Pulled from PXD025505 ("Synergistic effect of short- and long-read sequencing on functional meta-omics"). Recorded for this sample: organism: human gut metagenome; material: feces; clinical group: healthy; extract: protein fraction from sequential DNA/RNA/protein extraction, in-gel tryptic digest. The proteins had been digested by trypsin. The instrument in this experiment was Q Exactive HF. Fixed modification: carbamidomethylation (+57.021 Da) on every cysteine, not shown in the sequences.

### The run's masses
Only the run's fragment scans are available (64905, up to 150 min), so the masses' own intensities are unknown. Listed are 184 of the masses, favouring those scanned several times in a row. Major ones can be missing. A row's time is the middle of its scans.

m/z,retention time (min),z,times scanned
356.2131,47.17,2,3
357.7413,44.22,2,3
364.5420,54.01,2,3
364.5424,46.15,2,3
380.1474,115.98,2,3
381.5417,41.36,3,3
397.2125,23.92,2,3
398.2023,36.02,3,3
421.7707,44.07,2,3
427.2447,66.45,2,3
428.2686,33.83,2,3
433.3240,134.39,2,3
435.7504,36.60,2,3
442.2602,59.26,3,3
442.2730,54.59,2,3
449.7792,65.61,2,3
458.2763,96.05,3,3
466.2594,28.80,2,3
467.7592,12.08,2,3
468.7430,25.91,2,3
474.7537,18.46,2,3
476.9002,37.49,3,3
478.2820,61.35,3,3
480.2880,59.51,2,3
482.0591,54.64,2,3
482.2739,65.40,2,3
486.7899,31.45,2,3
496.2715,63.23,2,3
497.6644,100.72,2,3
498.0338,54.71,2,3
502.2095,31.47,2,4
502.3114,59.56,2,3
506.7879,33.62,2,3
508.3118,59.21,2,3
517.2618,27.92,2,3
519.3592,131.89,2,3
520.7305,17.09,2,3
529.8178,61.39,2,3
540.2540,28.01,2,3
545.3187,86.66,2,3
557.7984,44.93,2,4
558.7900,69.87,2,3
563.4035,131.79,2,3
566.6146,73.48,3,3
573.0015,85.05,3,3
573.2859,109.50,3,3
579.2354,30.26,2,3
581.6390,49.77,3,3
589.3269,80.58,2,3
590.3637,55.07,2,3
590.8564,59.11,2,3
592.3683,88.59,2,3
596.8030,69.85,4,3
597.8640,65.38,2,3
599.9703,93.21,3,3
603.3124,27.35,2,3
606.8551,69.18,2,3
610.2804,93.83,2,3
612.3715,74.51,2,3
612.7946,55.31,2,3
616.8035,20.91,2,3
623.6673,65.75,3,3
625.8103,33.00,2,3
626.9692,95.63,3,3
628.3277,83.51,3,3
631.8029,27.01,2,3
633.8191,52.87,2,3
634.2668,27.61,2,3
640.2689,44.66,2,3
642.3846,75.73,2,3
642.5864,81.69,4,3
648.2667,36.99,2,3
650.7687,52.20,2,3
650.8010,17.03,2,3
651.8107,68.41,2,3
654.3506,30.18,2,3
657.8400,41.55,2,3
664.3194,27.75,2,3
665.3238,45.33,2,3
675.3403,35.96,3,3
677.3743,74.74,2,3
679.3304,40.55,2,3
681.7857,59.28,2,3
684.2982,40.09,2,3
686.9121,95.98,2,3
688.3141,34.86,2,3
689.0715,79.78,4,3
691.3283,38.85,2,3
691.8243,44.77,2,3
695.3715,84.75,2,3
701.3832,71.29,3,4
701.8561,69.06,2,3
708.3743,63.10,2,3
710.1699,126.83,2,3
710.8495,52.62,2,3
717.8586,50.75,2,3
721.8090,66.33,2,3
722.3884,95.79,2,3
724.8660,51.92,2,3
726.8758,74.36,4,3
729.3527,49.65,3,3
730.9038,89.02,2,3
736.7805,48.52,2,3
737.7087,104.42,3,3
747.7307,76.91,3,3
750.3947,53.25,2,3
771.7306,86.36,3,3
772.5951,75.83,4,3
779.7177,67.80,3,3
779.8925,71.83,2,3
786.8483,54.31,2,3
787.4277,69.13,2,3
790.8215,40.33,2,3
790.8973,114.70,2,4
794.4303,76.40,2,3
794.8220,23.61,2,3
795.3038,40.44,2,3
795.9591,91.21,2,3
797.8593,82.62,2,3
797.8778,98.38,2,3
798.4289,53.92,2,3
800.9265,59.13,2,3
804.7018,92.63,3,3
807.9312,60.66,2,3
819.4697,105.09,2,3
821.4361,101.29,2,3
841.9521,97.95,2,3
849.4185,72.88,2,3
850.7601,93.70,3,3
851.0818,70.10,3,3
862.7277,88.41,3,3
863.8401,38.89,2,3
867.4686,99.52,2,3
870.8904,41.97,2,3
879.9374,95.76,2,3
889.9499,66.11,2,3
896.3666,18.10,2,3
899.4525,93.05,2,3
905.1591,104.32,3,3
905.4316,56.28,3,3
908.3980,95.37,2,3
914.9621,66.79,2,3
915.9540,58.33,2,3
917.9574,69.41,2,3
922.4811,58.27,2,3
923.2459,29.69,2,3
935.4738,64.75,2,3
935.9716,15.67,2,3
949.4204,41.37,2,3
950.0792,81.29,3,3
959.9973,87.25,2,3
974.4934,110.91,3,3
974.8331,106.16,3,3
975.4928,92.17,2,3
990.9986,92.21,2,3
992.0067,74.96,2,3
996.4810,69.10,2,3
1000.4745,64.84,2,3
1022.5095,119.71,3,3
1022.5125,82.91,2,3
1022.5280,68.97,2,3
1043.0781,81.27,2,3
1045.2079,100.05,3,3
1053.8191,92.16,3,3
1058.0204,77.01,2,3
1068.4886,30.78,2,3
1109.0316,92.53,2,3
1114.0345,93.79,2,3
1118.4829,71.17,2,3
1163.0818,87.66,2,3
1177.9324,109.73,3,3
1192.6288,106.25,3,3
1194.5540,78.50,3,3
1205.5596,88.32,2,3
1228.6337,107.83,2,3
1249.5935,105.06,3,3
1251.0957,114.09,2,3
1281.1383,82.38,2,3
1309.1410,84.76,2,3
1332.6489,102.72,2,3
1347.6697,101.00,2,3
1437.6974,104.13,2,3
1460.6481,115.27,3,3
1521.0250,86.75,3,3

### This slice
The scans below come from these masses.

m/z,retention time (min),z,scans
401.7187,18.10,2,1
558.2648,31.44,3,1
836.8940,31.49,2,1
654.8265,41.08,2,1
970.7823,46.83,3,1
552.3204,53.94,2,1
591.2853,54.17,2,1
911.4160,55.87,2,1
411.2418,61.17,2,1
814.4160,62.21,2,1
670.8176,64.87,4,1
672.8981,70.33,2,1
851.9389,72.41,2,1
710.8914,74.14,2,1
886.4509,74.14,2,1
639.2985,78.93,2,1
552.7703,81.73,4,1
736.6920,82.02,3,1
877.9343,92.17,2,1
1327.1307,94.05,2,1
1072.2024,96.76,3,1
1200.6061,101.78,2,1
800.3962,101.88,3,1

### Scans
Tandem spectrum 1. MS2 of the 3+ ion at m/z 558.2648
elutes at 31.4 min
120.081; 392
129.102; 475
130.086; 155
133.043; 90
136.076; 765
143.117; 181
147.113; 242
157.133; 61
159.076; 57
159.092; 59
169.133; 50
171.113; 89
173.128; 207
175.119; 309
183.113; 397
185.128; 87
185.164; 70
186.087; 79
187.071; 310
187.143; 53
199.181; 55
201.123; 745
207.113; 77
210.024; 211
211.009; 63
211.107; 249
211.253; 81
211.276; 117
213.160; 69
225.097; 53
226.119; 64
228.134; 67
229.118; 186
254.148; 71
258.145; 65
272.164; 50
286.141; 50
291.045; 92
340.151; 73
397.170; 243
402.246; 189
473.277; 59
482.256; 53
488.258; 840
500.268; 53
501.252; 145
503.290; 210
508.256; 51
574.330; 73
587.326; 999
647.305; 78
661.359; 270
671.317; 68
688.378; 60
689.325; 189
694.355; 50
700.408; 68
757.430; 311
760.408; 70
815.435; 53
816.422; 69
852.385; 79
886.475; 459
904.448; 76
Likeliest peptide: KGCLETYCSATGVAR (99%)
Peak assignments: 175.119 is y1 +R | 402.246 is y4 +GVA | 503.290 is y5 +T | 574.330 is y6 +A | 661.359 is y7 +S | 689.325 is b6 | 852.385 is b7 +Y | 671.317 is b6-H2O | 133.043 is imm(C(cam)) | 136.076 is imm(Y)

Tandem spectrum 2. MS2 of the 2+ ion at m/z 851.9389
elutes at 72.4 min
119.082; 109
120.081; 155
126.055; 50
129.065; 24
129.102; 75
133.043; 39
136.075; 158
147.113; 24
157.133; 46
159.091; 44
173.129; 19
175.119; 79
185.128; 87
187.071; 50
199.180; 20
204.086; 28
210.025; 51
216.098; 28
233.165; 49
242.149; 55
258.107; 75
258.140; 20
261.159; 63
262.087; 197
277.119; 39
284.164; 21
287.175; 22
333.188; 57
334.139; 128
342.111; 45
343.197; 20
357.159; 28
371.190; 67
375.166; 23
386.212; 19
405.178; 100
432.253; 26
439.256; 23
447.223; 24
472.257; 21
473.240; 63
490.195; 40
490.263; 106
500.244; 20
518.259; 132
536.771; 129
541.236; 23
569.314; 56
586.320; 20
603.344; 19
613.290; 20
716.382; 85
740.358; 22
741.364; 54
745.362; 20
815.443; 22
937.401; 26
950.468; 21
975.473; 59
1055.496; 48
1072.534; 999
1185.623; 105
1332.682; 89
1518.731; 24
Likeliest peptide: IAGEFLPCVFHVSAR (99%)
Peak assignments: 175.119 is y1 +R | 333.188 is y3 +SA | 432.253 is y4 +V | 569.314 is y5 +H | 716.382 is y6 +F | 815.443 is y7 +V | 975.473 is y8 +C | 1072.534 is y9 +P | 536.771 is y9²⁺ | 1185.623 is y10 +L | 1332.682 is y11 +F | 1518.731 is y13 +GE | 185.128 is b2 +IA | 242.149 is b3 +G | 371.190 is b4 +E | 518.259 is b5 +F | 1055.496 is y9-NH3 | 500.244 is b5-H2O | 157.133 is a2 | 343.197 is a4 | 490.263 is a5 | 129.065 is internal AG | 187.071 is internal GE | 233.165 is internal FL-CO | 258.107 is internal AGE | 261.159 is internal FL | 277.119 is internal EF | 334.139 is internal GEF | 357.159 is internal PCV | 405.178 is internal AGEF | 447.223 is internal GEFL | 120.081 is imm(F) | 133.043 is imm(C(cam))

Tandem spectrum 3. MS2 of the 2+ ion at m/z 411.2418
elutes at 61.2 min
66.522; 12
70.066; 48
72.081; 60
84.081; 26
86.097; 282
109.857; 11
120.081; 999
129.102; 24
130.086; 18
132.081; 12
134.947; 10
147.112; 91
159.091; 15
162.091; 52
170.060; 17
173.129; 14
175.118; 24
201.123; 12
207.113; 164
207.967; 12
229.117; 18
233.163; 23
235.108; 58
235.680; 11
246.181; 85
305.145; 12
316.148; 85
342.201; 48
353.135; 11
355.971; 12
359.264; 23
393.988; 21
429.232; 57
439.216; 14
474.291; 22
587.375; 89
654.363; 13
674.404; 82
Likeliest peptide: FSLDLVK (90%); alternatively SFIDVIK (10%)
Peak assignments, taking the likeliest candidate: 147.112 is y1 +K | 246.181 is y2 +V | 359.264 is y3 +L | 474.291 is y4 +D | 587.375 is y5 +L | 674.404 is y6 +S | 235.108 is b2 +FS | 129.102 is y1-H2O | 130.086 is y1-NH3 | 207.113 is a2 | 173.129 is internal SL-CO | 201.123 is internal SL | 229.117 is internal LD | 316.148 is internal SLD | 342.201 is internal LDL | 429.232 is internal SLDL | 72.081 is imm(V) | 84.081 is imm(K-NH3) | 86.097 is imm(L/I) | 120.081 is imm(F)

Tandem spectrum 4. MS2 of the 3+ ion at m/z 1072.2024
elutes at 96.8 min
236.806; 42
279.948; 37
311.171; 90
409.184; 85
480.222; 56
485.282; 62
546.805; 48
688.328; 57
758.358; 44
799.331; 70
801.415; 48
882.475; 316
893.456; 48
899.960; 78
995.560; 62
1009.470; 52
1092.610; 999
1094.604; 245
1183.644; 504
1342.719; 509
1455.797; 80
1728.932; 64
Likeliest peptide: FFNAFGDPIDGGPEIEGQEVPIGGPSVNPVR via the M+3 peak (90%)
Peak assignments: 485.282 is y4 | 882.475 is y9 | 995.560 is y10 +I | 1092.610 is y11 +P | 546.805 is y11²⁺ | 409.184 is b3 +FFN | 480.222 is b4 +A | 799.331 is b7 +FGD | 1009.470 is b9 +PI | 311.171 is internal VNP

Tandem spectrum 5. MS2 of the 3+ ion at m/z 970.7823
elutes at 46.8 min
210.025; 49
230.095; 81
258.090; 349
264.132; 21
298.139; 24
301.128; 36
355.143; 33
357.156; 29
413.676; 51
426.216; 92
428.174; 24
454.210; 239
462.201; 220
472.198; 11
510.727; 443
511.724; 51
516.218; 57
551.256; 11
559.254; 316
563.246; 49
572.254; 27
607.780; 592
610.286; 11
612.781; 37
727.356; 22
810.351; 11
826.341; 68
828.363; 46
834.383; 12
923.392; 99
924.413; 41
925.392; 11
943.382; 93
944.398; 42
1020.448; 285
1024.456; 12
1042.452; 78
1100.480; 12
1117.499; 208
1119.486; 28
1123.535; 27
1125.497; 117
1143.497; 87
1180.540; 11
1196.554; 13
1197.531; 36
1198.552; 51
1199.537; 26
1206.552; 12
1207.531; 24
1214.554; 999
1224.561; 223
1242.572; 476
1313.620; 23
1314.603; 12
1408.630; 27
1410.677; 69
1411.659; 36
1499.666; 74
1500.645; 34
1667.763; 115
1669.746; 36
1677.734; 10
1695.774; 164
Likeliest peptide: none found

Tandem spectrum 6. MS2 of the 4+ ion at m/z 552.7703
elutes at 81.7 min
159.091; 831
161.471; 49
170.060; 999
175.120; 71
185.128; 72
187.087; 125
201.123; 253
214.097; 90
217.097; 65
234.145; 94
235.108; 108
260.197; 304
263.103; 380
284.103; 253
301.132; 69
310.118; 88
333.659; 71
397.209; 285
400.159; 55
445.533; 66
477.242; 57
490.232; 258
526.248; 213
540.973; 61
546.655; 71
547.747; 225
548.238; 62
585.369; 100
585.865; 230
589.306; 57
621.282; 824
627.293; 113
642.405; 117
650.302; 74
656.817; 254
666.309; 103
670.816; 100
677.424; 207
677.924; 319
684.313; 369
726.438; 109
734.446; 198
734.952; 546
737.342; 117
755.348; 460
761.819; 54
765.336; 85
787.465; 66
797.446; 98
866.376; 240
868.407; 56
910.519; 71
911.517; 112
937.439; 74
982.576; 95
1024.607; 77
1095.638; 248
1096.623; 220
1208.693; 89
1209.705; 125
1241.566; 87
Likeliest peptide: FDITDLHHFDVLAGTEYSK (99%)
Peak assignments: 234.145 is y2 +SK | 397.209 is y3 +Y | 526.248 is y4 +E | 627.293 is y5 +T | 684.313 is y6 +G | 755.348 is y7 +A | 263.103 is b2 +FD | 477.242 is b4 +IT | 490.232 is b8²⁺ | 1241.566 is b10 +FD | 621.282 is b10²⁺ | 670.816 is b11²⁺ +V | 666.309 is y6-H2O | 333.659 is y6-H2O²⁺ | 737.342 is y7-H2O | 235.108 is a2 | 400.159 is internal HFD

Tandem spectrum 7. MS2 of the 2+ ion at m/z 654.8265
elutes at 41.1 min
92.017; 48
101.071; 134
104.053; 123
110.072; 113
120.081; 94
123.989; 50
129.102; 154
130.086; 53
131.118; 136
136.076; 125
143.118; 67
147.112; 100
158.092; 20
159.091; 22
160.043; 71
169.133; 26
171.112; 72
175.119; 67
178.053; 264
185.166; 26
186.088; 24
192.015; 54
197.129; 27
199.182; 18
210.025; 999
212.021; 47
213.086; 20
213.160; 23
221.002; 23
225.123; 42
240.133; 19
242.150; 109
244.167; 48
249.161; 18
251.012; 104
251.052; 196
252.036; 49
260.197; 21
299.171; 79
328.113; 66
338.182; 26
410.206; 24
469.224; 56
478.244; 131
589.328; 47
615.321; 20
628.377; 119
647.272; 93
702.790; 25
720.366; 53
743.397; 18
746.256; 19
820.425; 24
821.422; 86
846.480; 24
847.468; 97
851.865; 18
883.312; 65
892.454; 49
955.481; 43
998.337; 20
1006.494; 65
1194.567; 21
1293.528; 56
Likeliest peptide: IGMNATMNSGAIK via the M+1 peak (99%)
Peak assignments: 147.112 is y1 +K | 260.197 is y2 +I | 589.328 is y6 | 720.366 is y7 +M | 821.422 is y8 +T | 892.454 is y9 +A | 1006.494 is y10 +N | 1194.567 is y12 +GM | 171.112 is b2 +IG | 129.102 is y1-H2O | 130.086 is y1-NH3 | 469.224 is b5-H2O | 143.118 is a2 | 104.053 is imm(M)

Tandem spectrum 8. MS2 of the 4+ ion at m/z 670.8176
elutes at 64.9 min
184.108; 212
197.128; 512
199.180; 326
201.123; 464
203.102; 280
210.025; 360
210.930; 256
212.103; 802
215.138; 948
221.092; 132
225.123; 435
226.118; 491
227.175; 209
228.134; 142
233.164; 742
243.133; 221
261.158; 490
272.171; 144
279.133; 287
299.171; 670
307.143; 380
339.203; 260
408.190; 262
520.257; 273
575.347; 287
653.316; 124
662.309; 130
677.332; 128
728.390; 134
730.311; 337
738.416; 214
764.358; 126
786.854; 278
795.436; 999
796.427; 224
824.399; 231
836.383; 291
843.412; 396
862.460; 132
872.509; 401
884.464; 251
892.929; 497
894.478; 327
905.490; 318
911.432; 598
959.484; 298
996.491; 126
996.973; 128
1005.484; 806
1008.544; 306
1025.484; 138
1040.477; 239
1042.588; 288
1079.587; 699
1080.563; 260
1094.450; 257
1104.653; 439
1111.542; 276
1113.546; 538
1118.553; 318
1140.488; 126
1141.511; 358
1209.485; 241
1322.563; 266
Likeliest peptide: ELGCAHPEIVLHLDHGDTFETCK via the M+2 peak (90%)
Peak assignments: 307.143 is y2 +CK | 408.190 is y3 +T | 1094.450 is y9 | 1209.485 is y10 +D | 1322.563 is y11 +L | 730.311 is y12²⁺ +H | 786.854 is y13²⁺ +L | 836.383 is y14²⁺ +V | 892.929 is y15²⁺ +I | 243.133 is b2 +EL | 996.973 is y17-H2O²⁺ | 225.123 is b2-H2O | 215.138 is a2

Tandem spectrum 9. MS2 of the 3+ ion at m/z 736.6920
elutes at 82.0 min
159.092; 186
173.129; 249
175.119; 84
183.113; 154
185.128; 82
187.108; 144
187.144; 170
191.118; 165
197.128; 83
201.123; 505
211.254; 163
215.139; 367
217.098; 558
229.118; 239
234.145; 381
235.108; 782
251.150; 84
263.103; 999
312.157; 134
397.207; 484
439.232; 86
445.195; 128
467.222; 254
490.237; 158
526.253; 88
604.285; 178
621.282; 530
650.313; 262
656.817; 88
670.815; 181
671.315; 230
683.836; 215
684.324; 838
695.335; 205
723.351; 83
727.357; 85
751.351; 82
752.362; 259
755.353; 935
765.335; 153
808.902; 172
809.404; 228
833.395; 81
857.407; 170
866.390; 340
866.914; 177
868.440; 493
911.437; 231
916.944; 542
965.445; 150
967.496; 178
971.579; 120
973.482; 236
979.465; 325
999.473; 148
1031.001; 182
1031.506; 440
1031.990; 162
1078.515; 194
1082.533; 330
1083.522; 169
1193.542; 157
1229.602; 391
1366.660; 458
The same neutral mass as scan 6, in a different charge state and at about the same time. The peaks in common include scan 6's b8²⁺, b10²⁺, b11²⁺, y2, y3, y4, y6 and y7.
Likeliest peptide: FDITDLHHFDVLAGTEYSK (99%)
Peak assignments: 234.145 is y2 +SK | 397.207 is y3 +Y | 526.253 is y4 +E | 684.324 is y6 +GT | 755.353 is y7 +A | 868.440 is y8 +L | 967.496 is y9 +V | 1082.533 is y10 +D | 1229.602 is y11 +F | 1366.660 is y12 +H | 683.836 is y12²⁺ | 752.362 is y13²⁺ +H | 808.902 is y14²⁺ +L | 916.944 is y16²⁺ +TD | 973.482 is y17²⁺ +I | 1031.001 is y18²⁺ +D | 263.103 is b2 +FD | 979.465 is b8 | 490.237 is b8²⁺ | 621.282 is b10²⁺ +FD | 670.815 is b11²⁺ +V | 727.357 is b12²⁺ +L | 857.407 is y15-H2O²⁺ | 235.108 is a2 | 185.128 is internal LA | 187.144 is internal IT-CO | 197.128 is internal IT-H2O | 201.123 is internal DI-CO | 215.139 is internal IT | 229.118 is internal DI | 251.150 is internal LH | 445.195 is internal DITD | 467.222 is internal TDLH | 671.315 is b11²⁺+i | 809.404 is y14²⁺+i | 1031.506 is y18²⁺+i

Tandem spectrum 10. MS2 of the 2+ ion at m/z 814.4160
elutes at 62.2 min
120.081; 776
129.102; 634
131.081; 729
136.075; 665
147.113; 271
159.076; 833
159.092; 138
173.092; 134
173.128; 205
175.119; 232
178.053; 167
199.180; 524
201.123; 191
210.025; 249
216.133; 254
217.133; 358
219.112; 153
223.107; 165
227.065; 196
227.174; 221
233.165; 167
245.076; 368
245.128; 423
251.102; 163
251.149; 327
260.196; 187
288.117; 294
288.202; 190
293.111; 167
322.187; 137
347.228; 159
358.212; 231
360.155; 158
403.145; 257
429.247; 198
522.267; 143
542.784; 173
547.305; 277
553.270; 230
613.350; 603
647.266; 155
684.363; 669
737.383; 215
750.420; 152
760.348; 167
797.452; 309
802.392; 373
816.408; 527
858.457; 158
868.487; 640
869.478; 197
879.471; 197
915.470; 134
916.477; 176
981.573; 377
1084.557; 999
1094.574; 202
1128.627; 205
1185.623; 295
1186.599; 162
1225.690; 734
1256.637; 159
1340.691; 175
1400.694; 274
Likeliest peptide: SAEDPFIAIHAESKL (99%)
Peak assignments: 260.196 is y2 +KL | 347.228 is y3 +S | 547.305 is y5 +AE | 684.363 is y6 +H | 797.452 is y7 +I | 868.487 is y8 +A | 981.573 is y9 +I | 1225.690 is y11 +PF | 613.350 is y11²⁺ | 159.076 is b2 +SA | 288.117 is b3 +E | 403.145 is b4 +D | 647.266 is b6 +PF | 760.348 is b7 +I | 131.081 is a2 | 322.187 is internal AIH | 358.212 is internal PFI | 360.155 is internal DPF | 429.247 is internal PFIA | 120.081 is imm(F)

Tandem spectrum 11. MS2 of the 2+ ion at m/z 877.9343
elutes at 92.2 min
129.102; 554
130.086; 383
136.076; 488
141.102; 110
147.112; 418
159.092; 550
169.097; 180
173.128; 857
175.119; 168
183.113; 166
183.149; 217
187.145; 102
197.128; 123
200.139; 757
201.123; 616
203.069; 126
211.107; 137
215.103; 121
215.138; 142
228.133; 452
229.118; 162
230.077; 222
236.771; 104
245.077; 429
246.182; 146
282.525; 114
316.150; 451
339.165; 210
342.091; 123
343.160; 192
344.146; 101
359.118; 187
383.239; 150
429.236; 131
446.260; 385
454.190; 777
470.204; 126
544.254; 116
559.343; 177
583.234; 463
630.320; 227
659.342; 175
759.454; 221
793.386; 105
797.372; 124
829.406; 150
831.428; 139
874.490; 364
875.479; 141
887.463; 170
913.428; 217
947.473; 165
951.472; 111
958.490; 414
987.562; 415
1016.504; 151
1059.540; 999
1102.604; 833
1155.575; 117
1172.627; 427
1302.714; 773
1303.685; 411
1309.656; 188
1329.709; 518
Likeliest peptide: (pyro)-QINDEITADIFEHVK (99%)
Peak assignments: 147.112 is y1 +K | 246.182 is y2 +V | 383.239 is y3 +H | 659.342 is y5 +FE | 887.463 is y7 +DI | 958.490 is y8 +A | 1059.540 is y9 +T | 1172.627 is y10 +I | 339.165 is b3 +(pyro)-QIN | 454.190 is b4 +D | 583.234 is b5 +E | 797.372 is b7 +IT | 129.102 is y1-H2O | 130.086 is y1-NH3 | 197.128 is a2 | 343.160 is internal IND | 359.118 is internal NDE

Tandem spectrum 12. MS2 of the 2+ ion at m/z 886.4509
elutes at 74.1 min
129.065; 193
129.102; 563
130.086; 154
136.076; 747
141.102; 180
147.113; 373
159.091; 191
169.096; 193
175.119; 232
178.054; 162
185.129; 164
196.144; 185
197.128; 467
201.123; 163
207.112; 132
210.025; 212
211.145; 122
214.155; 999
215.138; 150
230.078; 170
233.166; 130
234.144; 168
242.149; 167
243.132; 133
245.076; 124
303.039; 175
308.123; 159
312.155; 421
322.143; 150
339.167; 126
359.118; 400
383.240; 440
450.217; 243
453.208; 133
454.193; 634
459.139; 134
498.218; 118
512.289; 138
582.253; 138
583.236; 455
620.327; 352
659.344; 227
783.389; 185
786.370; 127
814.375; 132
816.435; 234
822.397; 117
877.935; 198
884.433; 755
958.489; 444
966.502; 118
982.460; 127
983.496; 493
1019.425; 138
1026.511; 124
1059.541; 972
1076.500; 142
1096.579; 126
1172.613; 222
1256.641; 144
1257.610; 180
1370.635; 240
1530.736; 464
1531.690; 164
Compared with scan 11, this peptide measures about 17.03 Da heavier. The peaks in common include scan 11's y1, y3, y5, y8, y9 and y10.
Likeliest peptide: QINDEITADIFEHVK (99%)
Peak assignments: 147.113 is y1 +K | 383.240 is y3 +HV | 512.289 is y4 +E | 659.344 is y5 +F | 958.489 is y8 +ADI | 1059.541 is y9 +T | 1172.613 is y10 +I | 1530.736 is y13 +NDE | 242.149 is b2 +QI | 129.102 is y1-H2O | 130.086 is y1-NH3 | 339.167 is b3-NH3 | 453.208 is b4-H2O | 454.193 is b4-NH3 | 582.253 is b5-H2O | 583.236 is b5-NH3 | 982.460 is b9-H2O | 214.155 is a2 | 877.935 is precursor-NH3²⁺ | 359.118 is internal NDE

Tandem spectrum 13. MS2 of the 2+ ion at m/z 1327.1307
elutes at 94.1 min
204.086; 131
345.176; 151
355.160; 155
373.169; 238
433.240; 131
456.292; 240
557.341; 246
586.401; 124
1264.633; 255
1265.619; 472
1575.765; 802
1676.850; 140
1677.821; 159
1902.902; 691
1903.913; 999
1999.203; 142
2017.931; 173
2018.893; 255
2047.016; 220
Likeliest peptide: SDGLYVDPETPVDGLCTFETPALR via the M+1 peak (90%)
Peak assignments: 456.292 is y4 | 557.341 is y5 +T | 1264.633 is y11 | 1575.765 is y14 +PVD | 1676.850 is y15 +T | 1902.902 is y17 +PE | 2017.931 is y18 +D | 373.169 is b4 | 355.160 is b4-H2O | 345.176 is a4 | 433.240 is internal GLYV | 1903.913 is y17+i

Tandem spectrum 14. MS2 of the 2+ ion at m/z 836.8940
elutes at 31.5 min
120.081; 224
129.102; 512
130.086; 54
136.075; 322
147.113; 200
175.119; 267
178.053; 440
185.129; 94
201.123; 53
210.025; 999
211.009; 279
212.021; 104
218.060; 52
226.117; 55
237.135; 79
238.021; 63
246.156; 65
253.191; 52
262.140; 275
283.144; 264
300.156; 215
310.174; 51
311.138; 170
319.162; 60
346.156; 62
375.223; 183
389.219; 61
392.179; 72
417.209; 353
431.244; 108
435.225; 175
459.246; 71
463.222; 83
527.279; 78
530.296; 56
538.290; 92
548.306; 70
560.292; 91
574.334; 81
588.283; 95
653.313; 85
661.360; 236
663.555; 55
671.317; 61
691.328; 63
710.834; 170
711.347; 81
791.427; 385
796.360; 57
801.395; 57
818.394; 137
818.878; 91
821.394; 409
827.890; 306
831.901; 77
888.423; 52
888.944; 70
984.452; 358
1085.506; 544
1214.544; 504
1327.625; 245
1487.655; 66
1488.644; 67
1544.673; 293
The same neutral mass as scan 1, in a different charge state and at about the same time. Shared peaks include that scan's y1, y6 and y7.
Likeliest peptide: KGCLETYCSATGVAR (99%)
Peak assignments: 175.119 is y1 +R | 246.156 is y2 +A | 574.334 is y6 | 661.360 is y7 +S | 821.394 is y8 +C | 984.452 is y9 +Y | 1085.506 is y10 +T | 1214.544 is y11 +E | 1327.625 is y12 +L | 1487.655 is y13 +C | 1544.673 is y14 +G | 346.156 is b3 +KGC | 459.246 is b4 +L | 588.283 is b5 +E | 671.317 is b6-H2O | 431.244 is a4 | 827.890 is precursor-H2O²⁺ | 136.075 is imm(Y)

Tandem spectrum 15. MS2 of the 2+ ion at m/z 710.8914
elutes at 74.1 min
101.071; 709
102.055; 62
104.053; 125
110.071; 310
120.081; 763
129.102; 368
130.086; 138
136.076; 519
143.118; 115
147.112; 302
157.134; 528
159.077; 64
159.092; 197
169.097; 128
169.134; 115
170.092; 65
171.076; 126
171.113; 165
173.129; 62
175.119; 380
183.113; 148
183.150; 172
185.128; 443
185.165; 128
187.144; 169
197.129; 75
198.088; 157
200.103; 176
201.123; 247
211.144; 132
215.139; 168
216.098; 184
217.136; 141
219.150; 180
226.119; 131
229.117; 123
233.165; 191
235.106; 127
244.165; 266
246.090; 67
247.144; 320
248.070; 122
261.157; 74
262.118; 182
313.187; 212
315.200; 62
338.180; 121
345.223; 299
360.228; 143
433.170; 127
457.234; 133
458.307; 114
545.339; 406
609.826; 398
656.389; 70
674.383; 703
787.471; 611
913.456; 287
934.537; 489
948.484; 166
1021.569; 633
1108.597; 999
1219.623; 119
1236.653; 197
Likeliest peptide: LAQSSFIESIGLR (99%)
Peak assignments: 175.119 is y1 +R | 345.223 is y3 +GL | 458.307 is y4 +I | 545.339 is y5 +S | 674.383 is y6 +E | 787.471 is y7 +I | 934.537 is y8 +F | 1021.569 is y9 +S | 1108.597 is y10 +S | 1236.653 is y11 +Q | 185.128 is b2 +LA | 313.187 is b3 +Q | 1219.623 is y11-NH3 | 609.826 is y11-H2O²⁺ | 157.134 is a2 | 143.118 is internal IG-CO | 171.113 is internal IG | 173.129 is internal SI-CO | 183.113 is internal SI-H2O | 198.088 is internal QS-H2O | 200.103 is internal AQ | 201.123 is internal SI | 216.098 is internal QS | 233.165 is internal FI-CO | 235.106 is internal SF | 261.157 is internal FI | 101.071 is imm(Q) | 102.055 is imm(E) | 120.081 is imm(F)

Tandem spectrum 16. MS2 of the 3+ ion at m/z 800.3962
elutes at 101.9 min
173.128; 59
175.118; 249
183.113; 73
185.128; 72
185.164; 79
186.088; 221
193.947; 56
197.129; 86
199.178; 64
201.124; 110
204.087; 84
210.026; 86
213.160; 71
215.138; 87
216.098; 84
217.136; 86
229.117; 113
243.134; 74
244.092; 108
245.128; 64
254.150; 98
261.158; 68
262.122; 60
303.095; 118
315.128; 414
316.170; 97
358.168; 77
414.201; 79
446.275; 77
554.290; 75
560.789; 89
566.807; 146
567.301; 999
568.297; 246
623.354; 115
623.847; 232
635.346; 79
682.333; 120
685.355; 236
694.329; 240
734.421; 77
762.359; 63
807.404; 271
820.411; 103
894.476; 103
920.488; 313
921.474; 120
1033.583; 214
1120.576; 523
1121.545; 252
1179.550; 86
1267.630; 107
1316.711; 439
Likeliest peptide: ANEVVEIFTEFPELVDPHTGR (90%)
Peak assignments: 175.118 is y1 +R | 567.301 is y5 | 682.333 is y6 +D | 894.476 is y8 +LV | 1120.576 is y10 +PE | 560.789 is y10²⁺ | 1267.630 is y11 +F | 186.088 is b2 +AN | 315.128 is b3 +E | 414.201 is b4 +V

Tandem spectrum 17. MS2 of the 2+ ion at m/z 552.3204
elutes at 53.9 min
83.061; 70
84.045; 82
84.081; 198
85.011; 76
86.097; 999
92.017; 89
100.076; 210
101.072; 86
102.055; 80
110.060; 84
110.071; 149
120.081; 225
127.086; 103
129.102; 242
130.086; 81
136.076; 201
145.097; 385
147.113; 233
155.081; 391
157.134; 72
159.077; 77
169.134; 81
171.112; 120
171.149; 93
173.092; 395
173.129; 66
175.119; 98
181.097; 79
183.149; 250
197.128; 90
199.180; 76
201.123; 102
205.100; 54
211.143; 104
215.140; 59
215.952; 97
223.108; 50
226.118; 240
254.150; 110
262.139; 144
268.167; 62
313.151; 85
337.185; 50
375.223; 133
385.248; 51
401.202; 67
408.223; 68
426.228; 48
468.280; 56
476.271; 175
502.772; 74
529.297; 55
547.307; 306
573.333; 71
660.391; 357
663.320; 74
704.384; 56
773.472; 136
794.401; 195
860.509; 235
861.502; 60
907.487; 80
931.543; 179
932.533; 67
Likeliest peptide: ATASLIATLDK (99%)
Peak assignments: 147.113 is y1 +K | 262.139 is y2 +D | 375.223 is y3 +L | 476.271 is y4 +T | 547.307 is y5 +A | 660.391 is y6 +I | 773.472 is y7 +L | 860.509 is y8 +S | 931.543 is y9 +A | 173.092 is b2 +AT | 129.102 is y1-H2O | 130.086 is y1-NH3 | 529.297 is y5-H2O | 155.081 is b2-H2O | 226.118 is b3-H2O | 313.151 is b4-H2O | 145.097 is a2 | 159.077 is internal AS | 173.129 is internal SL-CO | 197.128 is internal TL-H2O | 201.123 is internal SL | 215.140 is internal TL | 401.202 is internal ATLD | 84.081 is imm(K-NH3) | 86.097 is imm(L/I)

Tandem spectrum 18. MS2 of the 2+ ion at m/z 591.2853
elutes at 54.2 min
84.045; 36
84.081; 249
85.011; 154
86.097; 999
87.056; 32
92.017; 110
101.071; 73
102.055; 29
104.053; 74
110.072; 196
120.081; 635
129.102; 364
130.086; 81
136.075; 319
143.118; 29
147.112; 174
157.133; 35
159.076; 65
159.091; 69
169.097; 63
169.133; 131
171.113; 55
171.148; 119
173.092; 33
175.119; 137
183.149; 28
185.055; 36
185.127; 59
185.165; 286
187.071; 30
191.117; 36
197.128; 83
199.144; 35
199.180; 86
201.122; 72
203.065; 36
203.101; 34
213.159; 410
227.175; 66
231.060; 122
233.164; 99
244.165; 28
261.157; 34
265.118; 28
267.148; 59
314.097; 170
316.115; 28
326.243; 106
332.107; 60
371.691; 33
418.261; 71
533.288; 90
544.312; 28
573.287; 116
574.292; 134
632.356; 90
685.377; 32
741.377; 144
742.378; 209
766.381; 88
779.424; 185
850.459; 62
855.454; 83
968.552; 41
Likeliest peptide: DDTAFVDGTLK (99%)
Peak assignments: 147.112 is y1 +K | 418.261 is y4 +GTL | 533.288 is y5 +D | 267.148 is y5²⁺ | 632.356 is y6 +V | 779.424 is y7 +F | 850.459 is y8 +A | 231.060 is b2 +DD | 332.107 is b3 +T | 129.102 is y1-H2O | 130.086 is y1-NH3 | 314.097 is b3-H2O | 203.065 is a2 | 84.081 is imm(K-NH3) | 86.097 is imm(L/I) | 120.081 is imm(F)

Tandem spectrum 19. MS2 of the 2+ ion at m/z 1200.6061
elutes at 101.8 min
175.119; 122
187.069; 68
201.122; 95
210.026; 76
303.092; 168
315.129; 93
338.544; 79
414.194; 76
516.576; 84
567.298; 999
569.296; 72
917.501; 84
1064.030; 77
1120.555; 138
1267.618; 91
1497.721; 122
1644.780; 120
Likeliest peptide: ANEVVEIFTEFPELVDPHTGR via the M+1 peak (90%)
Peak assignments: 175.119 is y1 +R | 567.298 is y5 | 1120.555 is y10 | 1267.618 is y11 +F | 1497.721 is y13 +TE | 1644.780 is y14 +F | 315.129 is b3 +ANE | 414.194 is b4 +V

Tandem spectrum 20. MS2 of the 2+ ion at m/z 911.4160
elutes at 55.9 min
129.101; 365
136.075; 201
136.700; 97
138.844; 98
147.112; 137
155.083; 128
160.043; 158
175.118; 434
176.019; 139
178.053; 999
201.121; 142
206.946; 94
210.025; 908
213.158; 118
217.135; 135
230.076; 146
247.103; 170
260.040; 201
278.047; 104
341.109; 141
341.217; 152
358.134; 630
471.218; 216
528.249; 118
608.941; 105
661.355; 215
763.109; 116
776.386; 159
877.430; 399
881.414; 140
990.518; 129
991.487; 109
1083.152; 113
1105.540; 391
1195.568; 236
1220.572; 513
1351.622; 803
Likeliest peptide: DNQLMDDLTDEQTKR (99%)
Peak assignments: 175.118 is y1 +R | 661.355 is y5 | 776.386 is y6 +D | 877.430 is y7 +T | 990.518 is y8 +L | 1105.540 is y9 +D | 1220.572 is y10 +D | 1351.622 is y11 +M | 230.076 is b2 +DN | 358.134 is b3 +Q | 471.218 is b4 +L | 341.109 is b3-NH3

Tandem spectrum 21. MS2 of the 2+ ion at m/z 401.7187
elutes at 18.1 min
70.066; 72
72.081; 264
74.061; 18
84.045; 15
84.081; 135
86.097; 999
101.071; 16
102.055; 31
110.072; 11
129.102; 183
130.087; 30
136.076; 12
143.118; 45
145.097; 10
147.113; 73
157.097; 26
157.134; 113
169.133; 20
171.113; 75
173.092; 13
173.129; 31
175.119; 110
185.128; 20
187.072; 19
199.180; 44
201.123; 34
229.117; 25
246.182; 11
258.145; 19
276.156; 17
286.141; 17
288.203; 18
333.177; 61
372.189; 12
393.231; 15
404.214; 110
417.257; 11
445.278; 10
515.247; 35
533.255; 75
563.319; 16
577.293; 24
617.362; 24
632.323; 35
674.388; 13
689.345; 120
Likeliest peptide: LGVEAGEK (99%)
Peak assignments: 147.113 is y1 +K | 276.156 is y2 +E | 333.177 is y3 +G | 404.214 is y4 +A | 533.255 is y5 +E | 632.323 is y6 +V | 689.345 is y7 +G | 171.113 is b2 +LG | 129.102 is y1-H2O | 130.087 is y1-NH3 | 258.145 is y2-H2O | 515.247 is y5-H2O | 143.118 is a2 | 157.097 is internal GV | 187.072 is internal GE | 201.123 is internal VE-CO | 229.117 is internal VE | 286.141 is internal GVE | 72.081 is imm(V) | 84.045 is imm(E-H2O) | 84.081 is imm(K-NH3) | 86.097 is imm(L/I) | 102.055 is imm(E)

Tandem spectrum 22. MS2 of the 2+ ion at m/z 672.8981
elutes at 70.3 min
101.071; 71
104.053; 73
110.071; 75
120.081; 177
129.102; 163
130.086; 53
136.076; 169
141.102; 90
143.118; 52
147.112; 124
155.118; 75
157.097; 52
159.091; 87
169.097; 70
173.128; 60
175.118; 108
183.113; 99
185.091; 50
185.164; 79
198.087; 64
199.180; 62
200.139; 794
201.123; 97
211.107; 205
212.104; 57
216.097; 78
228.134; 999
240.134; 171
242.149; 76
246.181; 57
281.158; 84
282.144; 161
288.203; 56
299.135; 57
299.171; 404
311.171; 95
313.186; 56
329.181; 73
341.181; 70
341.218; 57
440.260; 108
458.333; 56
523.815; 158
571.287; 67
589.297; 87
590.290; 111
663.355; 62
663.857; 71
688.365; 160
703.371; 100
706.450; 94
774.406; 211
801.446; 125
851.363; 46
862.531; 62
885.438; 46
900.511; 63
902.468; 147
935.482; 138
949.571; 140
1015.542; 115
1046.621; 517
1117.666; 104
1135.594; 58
Likeliest peptide: NLAPSGVTFVIVK (99%)
Peak assignments: 147.112 is y1 +K | 246.181 is y2 +V | 458.333 is y4 +VI | 706.450 is y6 +TF | 862.531 is y8 +GV | 949.571 is y9 +S | 1046.621 is y10 +P | 523.815 is y10²⁺ | 1117.666 is y11 +A | 228.134 is b2 +NL | 299.171 is b3 +A | 129.102 is y1-H2O | 130.086 is y1-NH3 | 211.107 is b2-NH3 | 281.158 is b3-H2O | 282.144 is b3-NH3 | 200.139 is a2 | 141.102 is internal AP-CO | 157.097 is internal GV | 169.097 is internal AP | 173.128 is internal VT-CO | 183.113 is internal VT-H2O | 185.091 is internal PS | 201.123 is internal VT | 341.181 is internal PSGV | 589.297 is internal PSGVTF | 120.081 is imm(F)

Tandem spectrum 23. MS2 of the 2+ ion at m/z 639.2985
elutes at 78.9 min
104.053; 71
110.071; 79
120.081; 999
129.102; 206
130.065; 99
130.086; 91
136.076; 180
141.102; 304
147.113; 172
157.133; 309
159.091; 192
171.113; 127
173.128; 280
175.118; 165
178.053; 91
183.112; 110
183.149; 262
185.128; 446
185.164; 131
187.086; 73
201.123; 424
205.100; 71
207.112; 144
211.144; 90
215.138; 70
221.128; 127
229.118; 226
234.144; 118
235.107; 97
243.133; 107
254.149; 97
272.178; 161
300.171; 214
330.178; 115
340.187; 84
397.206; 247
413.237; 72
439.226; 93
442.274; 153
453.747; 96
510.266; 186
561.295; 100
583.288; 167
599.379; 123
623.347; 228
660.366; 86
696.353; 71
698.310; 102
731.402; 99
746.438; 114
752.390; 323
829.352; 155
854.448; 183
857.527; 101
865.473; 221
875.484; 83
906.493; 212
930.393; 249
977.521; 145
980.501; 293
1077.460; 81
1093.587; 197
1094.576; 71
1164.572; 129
Likeliest peptide: LSFTMDWYSK (99%)
Peak assignments: 147.113 is y1 +K | 234.144 is y2 +S | 397.206 is y3 +Y | 583.288 is y4 +W | 698.310 is y5 +D | 829.352 is y6 +M | 930.393 is y7 +T | 1077.460 is y8 +F | 201.123 is b2 +LS | 129.102 is y1-H2O | 130.086 is y1-NH3 | 183.112 is b2-H2O | 330.178 is b3-H2O | 173.128 is a2 | 104.053 is imm(M) | 120.081 is imm(F) | 136.076 is imm(Y) | 159.091 is imm(W)
Probably mixed in: LALDIEIATYR (2+), giving 175.118 is y1 | 185.128 is b2 | 413.237 is b4 | 439.226 is y3 | 510.266 is y4 | 623.347 is y5 | 752.390 is y6 | 865.473 is y7 | 980.501 is y8 | 1093.587 is y9

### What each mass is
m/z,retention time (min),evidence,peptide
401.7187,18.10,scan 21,LGVEAGEK
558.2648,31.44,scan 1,KGCLETYCSATGVAR
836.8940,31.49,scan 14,KGCLETYCSATGVAR
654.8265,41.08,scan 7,IGMNATMNSGAIK via the M+1 peak
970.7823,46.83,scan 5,unknown
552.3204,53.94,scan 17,ATASLIATLDK
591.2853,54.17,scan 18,DDTAFVDGTLK
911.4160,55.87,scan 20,DNQLMDDLTDEQTKR
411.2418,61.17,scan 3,FSLDLVK
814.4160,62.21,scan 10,SAEDPFIAIHAESKL
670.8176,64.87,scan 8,ELGCAHPEIVLHLDHGDTFETCK via the M+2 peak
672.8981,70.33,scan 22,NLAPSGVTFVIVK
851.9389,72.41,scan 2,IAGEFLPCVFHVSAR
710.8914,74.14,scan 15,LAQSSFIESIGLR
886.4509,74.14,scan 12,QINDEITADIFEHVK
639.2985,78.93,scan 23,LSFTMDWYSK
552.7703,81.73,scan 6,FDITDLHHFDVLAGTEYSK
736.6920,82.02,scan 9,FDITDLHHFDVLAGTEYSK
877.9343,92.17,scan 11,(pyro)-QINDEITADIFEHVK
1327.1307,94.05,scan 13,SDGLYVDPETPVDGLCTFETPALR via the M+1 peak
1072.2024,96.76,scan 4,FFNAFGDPIDGGPEIEGQEVPIGGPSVNPVR via the M+3 peak
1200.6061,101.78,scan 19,ANEVVEIFTEFPELVDPHTGR via the M+1 peak
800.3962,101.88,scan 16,ANEVVEIFTEFPELVDPHTGR